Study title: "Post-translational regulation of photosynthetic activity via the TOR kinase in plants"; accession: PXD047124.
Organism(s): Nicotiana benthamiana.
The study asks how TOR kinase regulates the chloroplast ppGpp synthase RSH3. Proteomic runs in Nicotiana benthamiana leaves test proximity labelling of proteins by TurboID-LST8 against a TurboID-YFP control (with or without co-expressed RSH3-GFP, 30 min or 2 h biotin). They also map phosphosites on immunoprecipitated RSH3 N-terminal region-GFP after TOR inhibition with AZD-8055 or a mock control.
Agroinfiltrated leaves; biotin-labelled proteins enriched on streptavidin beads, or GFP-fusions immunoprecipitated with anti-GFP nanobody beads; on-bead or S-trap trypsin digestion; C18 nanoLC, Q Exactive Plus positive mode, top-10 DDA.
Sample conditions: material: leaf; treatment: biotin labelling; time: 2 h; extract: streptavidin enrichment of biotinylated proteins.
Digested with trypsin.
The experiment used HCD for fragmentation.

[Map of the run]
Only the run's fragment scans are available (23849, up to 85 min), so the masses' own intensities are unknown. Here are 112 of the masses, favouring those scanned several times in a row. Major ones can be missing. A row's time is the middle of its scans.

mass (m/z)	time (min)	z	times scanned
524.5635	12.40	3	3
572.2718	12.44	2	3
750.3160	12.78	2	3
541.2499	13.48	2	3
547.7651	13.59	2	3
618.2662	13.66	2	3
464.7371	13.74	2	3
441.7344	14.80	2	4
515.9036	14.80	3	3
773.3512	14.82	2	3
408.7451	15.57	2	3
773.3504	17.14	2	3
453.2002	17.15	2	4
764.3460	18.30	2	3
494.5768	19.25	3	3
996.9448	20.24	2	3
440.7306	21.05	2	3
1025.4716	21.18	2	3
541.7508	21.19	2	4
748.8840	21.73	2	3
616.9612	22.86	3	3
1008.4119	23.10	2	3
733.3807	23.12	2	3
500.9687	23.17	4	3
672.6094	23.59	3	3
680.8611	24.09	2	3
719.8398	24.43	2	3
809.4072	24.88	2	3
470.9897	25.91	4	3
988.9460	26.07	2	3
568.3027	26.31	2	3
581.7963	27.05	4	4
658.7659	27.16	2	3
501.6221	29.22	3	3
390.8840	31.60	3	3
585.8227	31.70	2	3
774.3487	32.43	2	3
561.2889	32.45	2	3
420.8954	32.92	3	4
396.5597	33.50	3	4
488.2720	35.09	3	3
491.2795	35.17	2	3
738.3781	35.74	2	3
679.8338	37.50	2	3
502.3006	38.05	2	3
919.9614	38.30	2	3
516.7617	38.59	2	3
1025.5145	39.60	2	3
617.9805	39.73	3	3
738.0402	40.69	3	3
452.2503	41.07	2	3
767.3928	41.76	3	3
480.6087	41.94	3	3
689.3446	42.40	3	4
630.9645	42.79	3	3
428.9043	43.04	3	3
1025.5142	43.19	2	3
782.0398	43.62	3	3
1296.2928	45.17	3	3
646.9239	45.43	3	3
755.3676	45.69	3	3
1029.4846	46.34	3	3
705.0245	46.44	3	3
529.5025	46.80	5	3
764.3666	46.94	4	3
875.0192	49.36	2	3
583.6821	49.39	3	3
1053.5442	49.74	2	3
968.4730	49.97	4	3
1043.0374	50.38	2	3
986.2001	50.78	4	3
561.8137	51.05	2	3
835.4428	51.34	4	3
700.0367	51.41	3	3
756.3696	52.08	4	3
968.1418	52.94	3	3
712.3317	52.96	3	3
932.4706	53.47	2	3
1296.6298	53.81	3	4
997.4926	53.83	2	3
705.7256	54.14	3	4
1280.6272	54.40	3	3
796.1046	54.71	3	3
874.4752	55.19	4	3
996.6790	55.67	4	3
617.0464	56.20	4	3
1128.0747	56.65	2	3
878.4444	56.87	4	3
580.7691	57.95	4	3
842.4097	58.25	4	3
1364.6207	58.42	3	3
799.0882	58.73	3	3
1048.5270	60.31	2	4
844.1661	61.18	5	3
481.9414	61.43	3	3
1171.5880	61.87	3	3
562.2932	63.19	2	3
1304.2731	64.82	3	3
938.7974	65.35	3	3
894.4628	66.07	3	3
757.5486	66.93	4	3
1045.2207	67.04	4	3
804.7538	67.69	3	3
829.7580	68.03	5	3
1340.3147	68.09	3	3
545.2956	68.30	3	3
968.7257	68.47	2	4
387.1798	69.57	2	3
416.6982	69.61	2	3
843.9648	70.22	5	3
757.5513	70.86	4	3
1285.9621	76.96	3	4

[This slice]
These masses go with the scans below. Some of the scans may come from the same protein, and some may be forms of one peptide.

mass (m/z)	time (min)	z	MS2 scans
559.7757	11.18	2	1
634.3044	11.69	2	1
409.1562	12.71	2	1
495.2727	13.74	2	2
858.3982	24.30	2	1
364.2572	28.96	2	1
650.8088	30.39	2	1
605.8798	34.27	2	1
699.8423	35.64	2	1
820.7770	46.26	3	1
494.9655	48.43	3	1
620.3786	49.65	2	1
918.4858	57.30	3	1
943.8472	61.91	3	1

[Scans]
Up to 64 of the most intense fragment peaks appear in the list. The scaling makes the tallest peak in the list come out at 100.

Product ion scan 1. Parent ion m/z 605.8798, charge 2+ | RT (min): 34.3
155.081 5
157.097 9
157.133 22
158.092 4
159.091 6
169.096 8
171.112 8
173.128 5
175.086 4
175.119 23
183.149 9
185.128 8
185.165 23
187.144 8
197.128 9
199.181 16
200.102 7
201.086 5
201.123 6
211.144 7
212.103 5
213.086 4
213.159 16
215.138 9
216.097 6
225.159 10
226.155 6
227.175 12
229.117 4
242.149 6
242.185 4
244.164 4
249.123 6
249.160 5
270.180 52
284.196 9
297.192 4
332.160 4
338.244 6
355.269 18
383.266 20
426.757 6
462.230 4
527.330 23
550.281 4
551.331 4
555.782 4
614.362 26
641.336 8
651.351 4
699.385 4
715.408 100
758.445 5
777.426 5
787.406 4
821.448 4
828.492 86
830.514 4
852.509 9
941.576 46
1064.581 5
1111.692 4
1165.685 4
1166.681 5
Peaks accounted for: 157.097 b2 | 157.133 internal AL-CO | 158.092 y1-NH3 | 169.096 internal PA | 171.112 internal GI | 175.119 y1 | 185.128 internal AL | 187.144 internal IT-CO | 197.128 internal IT-H2O | 199.181 internal II-CO | 215.138 internal IT | 227.175 internal II | 242.185 a3 | 270.180 b3 | 284.196 internal GII | 355.269 a4 | 383.266 b4 | 527.330 y5 | 614.362 y6 | 715.408 y7 | 828.492 y8 | 941.576 y9
ID: VGIIITSPALAR
How sure: 0.99

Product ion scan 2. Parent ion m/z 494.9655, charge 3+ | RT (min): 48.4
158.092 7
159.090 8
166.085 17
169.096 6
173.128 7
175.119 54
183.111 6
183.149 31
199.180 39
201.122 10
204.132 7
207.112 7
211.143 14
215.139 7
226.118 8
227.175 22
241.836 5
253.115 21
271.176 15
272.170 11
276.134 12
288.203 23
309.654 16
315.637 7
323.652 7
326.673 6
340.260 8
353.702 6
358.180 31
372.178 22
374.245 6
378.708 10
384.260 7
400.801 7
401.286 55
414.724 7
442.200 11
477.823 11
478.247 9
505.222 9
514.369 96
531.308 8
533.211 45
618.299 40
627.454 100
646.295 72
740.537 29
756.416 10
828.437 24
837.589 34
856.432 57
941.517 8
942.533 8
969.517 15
Peaks accounted for: 158.092 y1-NH3 | 175.119 y1 | 183.149 internal LP-CO | 199.180 internal LI-CO | 211.143 internal LP | 227.175 internal LI | 271.176 y2-NH3 | 288.203 y2 | 323.652 b5++ | 340.260 internal LII | 372.178 b6++ | 384.260 y3-NH3 | 401.286 y3 | 514.369 y4 | 533.211 b4 | 618.299 a5 | 627.454 y5 | 646.295 b5 | 740.537 y6 | 828.437 a7 | 837.589 y7 | 856.432 b7 | 941.517 a8 | 969.517 b8
ID: SREC(+57.02)LPLIIILR
How sure: 0.99

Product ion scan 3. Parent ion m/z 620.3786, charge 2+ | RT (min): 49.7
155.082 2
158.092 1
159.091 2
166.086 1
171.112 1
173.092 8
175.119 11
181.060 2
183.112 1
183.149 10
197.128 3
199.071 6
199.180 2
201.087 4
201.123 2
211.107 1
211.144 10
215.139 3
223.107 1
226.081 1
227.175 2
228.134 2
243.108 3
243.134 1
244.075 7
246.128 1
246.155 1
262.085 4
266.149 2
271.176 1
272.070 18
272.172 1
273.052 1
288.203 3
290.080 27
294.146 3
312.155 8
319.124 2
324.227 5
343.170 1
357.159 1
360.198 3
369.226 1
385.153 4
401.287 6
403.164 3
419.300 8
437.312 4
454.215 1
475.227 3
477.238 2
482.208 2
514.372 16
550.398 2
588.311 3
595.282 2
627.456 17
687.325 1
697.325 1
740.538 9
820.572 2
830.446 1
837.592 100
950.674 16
Relative to scan 2, this peptide measures about 243.13 Da lighter. Shared peaks include scan 2's y1, y2, y3, y4, y5, y6 and y7. Shifted by that mass: that scan's b4 to 290.080 (b2 here), b5 to 403.164 (b3 here).
Peaks accounted for: 158.092 y1-NH3 | 175.119 y1 | 183.149 internal LP-CO | 199.180 internal LI-CO | 211.144 internal LP | 227.175 internal LI | 262.085 a2 | 271.176 y2-NH3 | 272.070 b2-H2O | 288.203 y2 | 290.080 b2 | 324.227 internal LPL | 385.153 b3-H2O | 401.287 y3 | 403.164 b3 | 419.300 y7++ | 437.312 internal LPLI | 482.208 b4-H2O | 514.372 y4 | 550.398 internal PLIII | 627.456 y5 | 740.538 y6 | 820.572 y7-NH3 | 837.592 y7 | 950.674 y8
ID: EC(+57.02)LPLIIILR
How sure: 0.99

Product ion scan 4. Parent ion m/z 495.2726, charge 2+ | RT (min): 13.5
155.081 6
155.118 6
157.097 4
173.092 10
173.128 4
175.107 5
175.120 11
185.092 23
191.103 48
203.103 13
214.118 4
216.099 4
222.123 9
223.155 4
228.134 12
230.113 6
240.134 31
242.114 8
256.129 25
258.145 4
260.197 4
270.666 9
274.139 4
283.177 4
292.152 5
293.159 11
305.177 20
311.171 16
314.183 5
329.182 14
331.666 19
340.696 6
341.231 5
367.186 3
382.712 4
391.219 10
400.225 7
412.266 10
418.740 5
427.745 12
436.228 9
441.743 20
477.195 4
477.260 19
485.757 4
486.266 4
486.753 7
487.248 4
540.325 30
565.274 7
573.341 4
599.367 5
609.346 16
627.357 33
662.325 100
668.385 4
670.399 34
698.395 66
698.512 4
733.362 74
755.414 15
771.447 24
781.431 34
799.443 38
Peaks accounted for: 173.092 y2-H2O | 175.107 internal TT-CO | 185.092 internal TT-H2O | 191.103 y2 | 203.103 internal TT | 216.099 internal QS | 270.666 b5++ | 274.139 y3-H2O | 292.152 y3 | 305.177 b6-H2O++ | 314.183 b6++ | 340.696 b7-H2O++ | 341.231 b3 | 391.219 b8-H2O++ | 400.225 b8++ | 412.266 b4 | 441.743 b9-H2O++ | 486.266 precursor-H2O++ | 540.325 b5 | 599.367 a6 | 609.346 b6-H2O | 627.357 b6 | 670.399 a7 | 698.395 b7 | 771.447 a8 | 781.431 b8-H2O | 799.443 b8
ID: RLAAQSATTA
How sure: 0.99
Looks chimeric with: EKAPENFR, 2+, precursor 495.75. Ions: 175.120 y1 | 258.145 b2 | 329.182 b3 | 436.228 y3 | 565.274 y4 | 662.325 y5 | 733.362 y6

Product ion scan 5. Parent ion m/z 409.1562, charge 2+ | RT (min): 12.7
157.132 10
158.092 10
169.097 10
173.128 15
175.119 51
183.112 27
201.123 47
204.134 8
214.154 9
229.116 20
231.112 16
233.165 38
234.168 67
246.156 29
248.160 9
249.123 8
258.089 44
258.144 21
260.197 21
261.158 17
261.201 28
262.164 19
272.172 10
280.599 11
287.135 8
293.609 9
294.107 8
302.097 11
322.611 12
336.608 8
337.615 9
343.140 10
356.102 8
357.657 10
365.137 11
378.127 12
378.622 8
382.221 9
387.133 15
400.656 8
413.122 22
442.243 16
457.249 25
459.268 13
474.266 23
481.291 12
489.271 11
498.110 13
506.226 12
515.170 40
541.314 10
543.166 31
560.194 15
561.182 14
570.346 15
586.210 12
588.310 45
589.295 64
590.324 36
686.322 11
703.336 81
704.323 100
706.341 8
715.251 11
Peaks accounted for: no ion series assigned
ID: no reliable match

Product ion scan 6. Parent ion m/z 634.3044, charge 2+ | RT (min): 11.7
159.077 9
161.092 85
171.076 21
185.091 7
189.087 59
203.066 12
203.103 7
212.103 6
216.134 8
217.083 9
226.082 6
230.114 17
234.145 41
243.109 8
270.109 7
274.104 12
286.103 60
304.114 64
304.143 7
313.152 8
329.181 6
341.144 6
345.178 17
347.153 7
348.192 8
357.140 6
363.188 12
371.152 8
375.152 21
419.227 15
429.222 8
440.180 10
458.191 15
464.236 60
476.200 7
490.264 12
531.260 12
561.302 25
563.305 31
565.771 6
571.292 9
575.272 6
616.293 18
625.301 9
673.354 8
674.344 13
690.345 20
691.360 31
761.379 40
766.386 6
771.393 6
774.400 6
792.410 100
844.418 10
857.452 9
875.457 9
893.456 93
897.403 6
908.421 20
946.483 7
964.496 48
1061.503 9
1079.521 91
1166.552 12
Peaks accounted for: 161.092 a2 | 171.076 b2-H2O | 185.091 internal TT-H2O | 189.087 b2 | 203.066 internal SD | 203.103 internal TT | 212.103 internal TQ-H2O | 216.134 y2-H2O | 230.114 internal TQ | 234.145 y2 | 274.104 internal SDA | 286.103 b3-H2O | 304.114 b3 | 329.181 internal TQV | 347.153 a4 | 357.140 b4-H2O | 375.152 b4 | 458.191 b5-H2O | 464.236 y4 | 476.200 b5 | 531.260 y10-H2O++ | 563.305 y5 | 575.272 y11-NH3++ | 625.301 precursor-H2O++ | 673.354 y6-H2O | 691.360 y6 | 774.400 y7-H2O | 792.410 y7 | 893.456 y8 | 946.483 y9-H2O | 964.496 y9 | 1061.503 y10-H2O | 1079.521 y10 | 1166.552 y11
ID: TSDATTQVSE(+14.02)SK
How sure: 0.35
Close rivals: something else 0.65

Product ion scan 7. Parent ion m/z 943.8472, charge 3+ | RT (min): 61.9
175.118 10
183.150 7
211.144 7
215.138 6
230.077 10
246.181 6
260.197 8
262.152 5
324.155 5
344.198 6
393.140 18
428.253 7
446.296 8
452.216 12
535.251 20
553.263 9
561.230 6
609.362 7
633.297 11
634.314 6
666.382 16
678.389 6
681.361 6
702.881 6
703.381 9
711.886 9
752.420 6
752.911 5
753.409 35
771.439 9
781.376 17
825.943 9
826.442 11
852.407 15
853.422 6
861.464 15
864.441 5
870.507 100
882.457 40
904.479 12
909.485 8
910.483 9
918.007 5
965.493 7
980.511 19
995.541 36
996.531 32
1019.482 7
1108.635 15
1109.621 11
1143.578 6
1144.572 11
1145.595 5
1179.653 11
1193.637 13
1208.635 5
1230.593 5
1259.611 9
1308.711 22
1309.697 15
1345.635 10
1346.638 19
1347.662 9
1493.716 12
Peaks accounted for: 183.150 internal LP-CO | 211.144 internal LP | 215.138 y4-NH3++ | 246.181 y2 | 324.155 internal PPE | 344.198 internal PVF | 428.253 b4 | 446.296 y4 | 452.216 internal PPEQ | 553.263 internal PPEQT | 609.362 y5 | 666.382 y6 | 702.881 b13-H2O++ | 703.381 b13-NH3++ | 711.886 b13++ | 752.420 b14-H2O++ | 752.911 b14-NH3++ | 753.409 y7 | 771.439 b7 | 825.943 b15++ | 826.442 b15++ isotope | 861.464 b16++ | 864.441 y8-H2O | 870.507 b8 | 882.457 y8 | 909.485 b17-NH3++ | 918.007 b17++ | 980.511 y18++ | 995.541 y9 | 1108.635 y10 | 1179.653 y11 | 1193.637 b11 | 1308.711 y12
ID: KGELPVFVPPEQTVEALLESGYSLVK
How sure: 0.99

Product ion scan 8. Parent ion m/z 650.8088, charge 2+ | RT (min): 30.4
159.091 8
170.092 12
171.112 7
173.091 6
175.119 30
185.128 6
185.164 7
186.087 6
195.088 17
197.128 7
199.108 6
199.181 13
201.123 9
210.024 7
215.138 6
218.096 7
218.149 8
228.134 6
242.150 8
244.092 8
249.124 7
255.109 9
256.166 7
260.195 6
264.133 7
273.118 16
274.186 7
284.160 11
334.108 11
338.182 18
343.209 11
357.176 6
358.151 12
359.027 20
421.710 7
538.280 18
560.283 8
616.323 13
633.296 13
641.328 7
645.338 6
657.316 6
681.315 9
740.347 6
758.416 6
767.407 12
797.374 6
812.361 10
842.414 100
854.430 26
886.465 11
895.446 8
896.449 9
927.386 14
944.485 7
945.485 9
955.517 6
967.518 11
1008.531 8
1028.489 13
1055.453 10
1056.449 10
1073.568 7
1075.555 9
Peaks accounted for: 159.091 imm W | 175.119 y1 | 255.109 b3-H2O | 273.118 b3 | 343.209 y3 | 421.710 y7++ | 616.323 y5 | 842.414 y7 | 1028.489 y8 | 1055.453 b9 | 1056.449 b9 isotope
ID: GSQWPESWPAR
How sure: 0.99

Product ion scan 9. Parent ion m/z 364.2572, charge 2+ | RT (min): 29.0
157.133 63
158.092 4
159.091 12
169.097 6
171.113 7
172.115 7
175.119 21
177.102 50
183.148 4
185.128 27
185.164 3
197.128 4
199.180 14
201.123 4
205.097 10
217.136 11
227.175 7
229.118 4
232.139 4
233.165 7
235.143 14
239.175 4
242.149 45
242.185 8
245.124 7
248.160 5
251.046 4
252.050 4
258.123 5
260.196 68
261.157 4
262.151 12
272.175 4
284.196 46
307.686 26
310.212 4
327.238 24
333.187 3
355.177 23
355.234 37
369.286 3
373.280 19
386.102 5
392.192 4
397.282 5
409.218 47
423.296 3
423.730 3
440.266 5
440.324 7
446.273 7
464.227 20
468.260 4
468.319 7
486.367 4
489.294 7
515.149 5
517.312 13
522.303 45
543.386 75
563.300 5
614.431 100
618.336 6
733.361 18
Peaks accounted for: 157.133 a2 | 171.113 internal GL | 185.128 b2 | 199.180 internal LI-CO | 227.175 internal LI | 242.149 b3 | 242.185 y2-H2O | 260.196 y2 | 284.196 internal GLI | 327.238 a4 | 355.234 b4 | 373.280 y3 | 397.282 internal GLIL | 440.324 a5 | 468.319 b5 | 486.367 y4 | 543.386 y5
ID: LAGLILK
How sure: 0.95

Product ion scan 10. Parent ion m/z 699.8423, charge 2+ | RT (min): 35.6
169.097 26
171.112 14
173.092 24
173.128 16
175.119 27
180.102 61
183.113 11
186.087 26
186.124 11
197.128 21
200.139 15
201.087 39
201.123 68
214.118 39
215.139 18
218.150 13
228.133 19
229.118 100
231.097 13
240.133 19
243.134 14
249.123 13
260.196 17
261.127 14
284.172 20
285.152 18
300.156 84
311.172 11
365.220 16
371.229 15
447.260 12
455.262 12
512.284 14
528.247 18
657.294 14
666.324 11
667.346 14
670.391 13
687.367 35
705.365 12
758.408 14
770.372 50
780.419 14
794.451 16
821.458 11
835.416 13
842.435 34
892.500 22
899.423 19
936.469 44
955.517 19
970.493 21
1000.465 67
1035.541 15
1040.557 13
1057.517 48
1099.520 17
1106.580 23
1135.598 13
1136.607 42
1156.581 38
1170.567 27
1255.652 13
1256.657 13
Peaks accounted for: 201.123 a2 | 229.118 b2 | 300.156 b3 | 528.247 y4 | 657.294 y5 | 770.372 y6 | 835.416 y7-CH4SO | 899.423 y7 | 936.469 y8-CH4SO | 1000.465 y8 | 1035.541 y9-CH4SO | 1099.520 y9 | 1170.567 y10
ID: VEAVTELESM(+15.99)FK
How sure: 0.99
Looks chimeric with: VNANIGNSAVVSSIEEEVHK, 3+, precursor 699.36. Ions: 214.118 b2 | 284.172 y2 | 512.284 b5 | 1057.517 y9 | 1156.581 y10 | 1255.652 y11

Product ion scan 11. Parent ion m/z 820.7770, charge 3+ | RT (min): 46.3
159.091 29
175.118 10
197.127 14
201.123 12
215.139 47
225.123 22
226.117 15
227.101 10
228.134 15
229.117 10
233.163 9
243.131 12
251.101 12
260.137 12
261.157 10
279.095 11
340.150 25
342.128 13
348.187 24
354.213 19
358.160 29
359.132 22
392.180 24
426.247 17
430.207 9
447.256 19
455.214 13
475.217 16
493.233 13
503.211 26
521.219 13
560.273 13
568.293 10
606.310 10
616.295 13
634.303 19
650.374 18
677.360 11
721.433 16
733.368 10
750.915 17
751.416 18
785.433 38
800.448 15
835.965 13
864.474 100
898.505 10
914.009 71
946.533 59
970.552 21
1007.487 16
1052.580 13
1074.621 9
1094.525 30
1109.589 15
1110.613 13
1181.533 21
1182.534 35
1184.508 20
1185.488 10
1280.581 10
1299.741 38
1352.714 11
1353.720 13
Peaks accounted for: 201.123 internal LD-CO | 215.139 a2 | 225.123 b2-H2O | 226.117 internal PQ | 228.134 internal VGA | 229.117 internal LD | 243.131 b2 | 251.101 internal DY-CO | 279.095 internal DY | 340.150 b3-H2O | 348.187 y4 | 354.213 internal PQK | 358.160 b3 | 392.180 internal LDY | 447.256 y5 | 503.211 b4-H2O | 521.219 b4 | 606.310 a5 | 616.295 b5-H2O | 634.303 b5 | 650.374 y13++ | 733.368 b6 | 750.915 y15++ | 751.416 y15++ isotope | 800.448 y16++ | 835.965 y17++ | 864.474 y18++ | 914.009 y19++ | 946.533 y10 | 970.552 y20++ | 1074.621 y11 | 1109.589 y22++ | 1299.741 y13
ID: ELDYLVGAVSNPQKPFAAIVGGSK
How sure: 0.99

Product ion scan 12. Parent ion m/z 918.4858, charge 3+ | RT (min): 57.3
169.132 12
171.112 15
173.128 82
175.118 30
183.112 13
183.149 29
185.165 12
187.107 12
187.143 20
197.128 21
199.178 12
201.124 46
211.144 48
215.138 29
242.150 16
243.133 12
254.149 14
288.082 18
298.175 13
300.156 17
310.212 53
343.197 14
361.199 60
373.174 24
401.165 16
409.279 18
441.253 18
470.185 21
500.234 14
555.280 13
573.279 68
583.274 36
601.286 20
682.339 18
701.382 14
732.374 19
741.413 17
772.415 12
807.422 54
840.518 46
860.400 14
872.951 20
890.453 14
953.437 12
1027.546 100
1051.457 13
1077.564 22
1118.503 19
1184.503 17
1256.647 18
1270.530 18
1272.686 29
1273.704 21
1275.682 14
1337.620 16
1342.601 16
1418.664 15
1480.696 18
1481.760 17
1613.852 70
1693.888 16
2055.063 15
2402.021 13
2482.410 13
Peaks accounted for: 173.128 a2 | 175.118 y1 | 183.112 b2-H2O | 183.149 internal PL-CO | 197.128 internal VP | 201.124 b2 | 211.144 internal PL | 242.150 internal IQ | 288.082 internal GDD | 310.212 internal IVP | 361.199 y2 | 373.174 b4 | 401.165 internal GDDI | 441.253 internal PLVM | 470.185 b5-H2O | 573.279 y4 | 583.274 b6-H2O | 601.286 b6 | 682.339 b7-H2O | 701.382 y5 | 772.415 y6 | 807.422 y13++ | 872.951 y14++ | 1027.546 y17++ | 1256.647 y10 | 1613.852 y13
ID: TVGDDIVPLVMPFIQENIAKPDWR
How sure: 0.99

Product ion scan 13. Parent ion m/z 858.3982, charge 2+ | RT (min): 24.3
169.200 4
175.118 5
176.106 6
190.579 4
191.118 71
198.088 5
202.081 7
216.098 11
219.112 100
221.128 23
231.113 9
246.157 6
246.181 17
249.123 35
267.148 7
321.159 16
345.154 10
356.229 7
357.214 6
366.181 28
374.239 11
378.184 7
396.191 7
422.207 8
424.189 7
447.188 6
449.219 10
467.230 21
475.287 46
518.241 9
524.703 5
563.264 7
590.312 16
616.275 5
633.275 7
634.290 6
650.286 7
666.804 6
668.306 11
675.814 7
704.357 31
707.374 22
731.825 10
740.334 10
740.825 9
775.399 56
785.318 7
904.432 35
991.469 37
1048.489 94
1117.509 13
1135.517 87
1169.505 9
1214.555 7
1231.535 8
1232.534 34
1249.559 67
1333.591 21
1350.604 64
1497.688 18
Peaks accounted for: 191.118 a2 | 198.088 internal TN-H2O | 202.081 internal NS | 216.098 internal TN | 219.112 b2 | 221.128 internal FT-CO | 231.113 internal FT-H2O | 246.181 y2 | 249.123 internal FT | 356.229 y3-H2O | 357.214 y3-NH3 | 366.181 b3 | 374.239 y3 | 378.184 internal FFT-H2O | 396.191 internal FFT | 449.219 b4-H2O | 467.230 b4 | 475.287 y4 | 563.264 b5-H2O | 590.312 y5 | 616.275 y12-H2O++ | 650.286 b6-H2O | 666.804 y13-H2O++ | 668.306 b6 | 675.814 y13++ | 704.357 y6 | 740.334 y14-H2O++ | 740.825 y14-NH3++ | 775.399 y7 | 904.432 y8 | 991.469 y9 | 1048.489 y10 | 1117.509 y11-H2O | 1135.517 y11 | 1231.535 y12-H2O | 1232.534 y12-NH3 | 1249.559 y12 | 1333.591 y13-NH3 | 1350.604 y13 | 1497.688 y14
ID: AFFTNSGSEANDTQVK
How sure: 0.99

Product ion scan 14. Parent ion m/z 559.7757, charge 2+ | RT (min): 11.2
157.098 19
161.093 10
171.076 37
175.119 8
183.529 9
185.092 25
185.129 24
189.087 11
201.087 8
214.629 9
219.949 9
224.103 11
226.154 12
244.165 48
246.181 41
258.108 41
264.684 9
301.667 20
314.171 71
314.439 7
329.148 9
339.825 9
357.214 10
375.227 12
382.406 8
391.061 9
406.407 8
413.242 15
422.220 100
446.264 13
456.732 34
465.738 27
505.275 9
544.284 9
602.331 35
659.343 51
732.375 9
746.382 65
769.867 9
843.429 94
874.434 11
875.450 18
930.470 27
Peaks accounted for: 157.098 internal SP-CO | 161.093 a2 | 171.076 b2-H2O | 175.119 y1 | 185.092 internal SP | 189.087 b2 | 258.108 b3-H2O | 301.667 y6++ | 329.148 internal SPSG | 422.220 y9++ | 456.732 y10-H2O++ | 465.738 y10++ | 505.275 y5 | 602.331 y6 | 659.343 y7 | 746.382 y8 | 843.429 y9 | 930.470 y10
ID: STSPSGPGATTR
How sure: 0.99

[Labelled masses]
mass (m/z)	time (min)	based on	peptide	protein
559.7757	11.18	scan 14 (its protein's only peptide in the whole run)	STSPSGPGATTR	Zinc finger protein-like 1 homolog (A0A1U7WTA6) (rests on one peptide)
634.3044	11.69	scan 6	TSDATTQVSE(+14.02)SK (only a guess)	Probable methyltransferase PMT26 (A0A1U7VTF5), if the peptide is right
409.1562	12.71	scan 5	unassigned	-
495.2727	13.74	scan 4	RLAAQSATTA	40S ribosomal protein S4 (A0A1U7Y472)
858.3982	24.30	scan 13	AFFTNSGSEANDTQVK	Gamma aminobutyrate transaminase 1, mitochondrial (A0A1U7Z232)
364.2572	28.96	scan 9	LAGLILK	Importin subunit beta-1-like (A0A1U7X3B9)
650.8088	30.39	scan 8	GSQWPESWPAR	Probable methyltransferase PMT26 (A0A1U7VTF5)
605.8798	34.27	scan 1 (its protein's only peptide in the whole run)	VGIIITSPALAR	Geraniol 8-hydroxylase-like (A0A1U7VD78) (rests on one peptide)
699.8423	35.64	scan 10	VEAVTELESM(+15.99)FK	Probable methyltransferase PMT26 (A0A1U7VTF5)
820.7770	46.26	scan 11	ELDYLVGAVSNPQKPFAAIVGGSK	Phosphoglycerate kinase (A0A1U7WUE6)
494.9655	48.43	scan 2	SREC(+57.02)LPLIIILR	40S ribosomal protein S4 (A0A1U7Y472)
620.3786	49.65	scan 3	EC(+57.02)LPLIIILR	40S ribosomal protein S4 (A0A1U7Y472)
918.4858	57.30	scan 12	TVGDDIVPLVMPFIQENIAKPDWR	Importin subunit beta-1-like (A0A1U7X3B9)
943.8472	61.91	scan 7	KGELPVFVPPEQTVEALLESGYSLVK	Ribulose bisphosphate carboxylase/oxygenase activase, chloroplastic (A0A1U7VR86)

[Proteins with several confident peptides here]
- Scans 2, 3 and 4: 3 peptides of 40S ribosomal protein S4 (LOC104240848, A0A1U7Y472, Nicotiana sylvestris). These scans cover residues 38-49 and 255-264 of its 264 residues.
- Scans 8 and 10: 2 peptides of Probable methyltransferase PMT26 (LOC104221745, A0A1U7VTF5, Nicotiana sylvestris). These scans cover residues 595-605 and 758-769 of its 807 residues. Scan 6 may belong here too.
- Scans 9 and 12: 2 peptides of Importin subunit beta-1-like (LOC104232625, A0A1U7X3B9, Nicotiana sylvestris). These scans cover residues 58-64 and 359-382 of its 871 residues.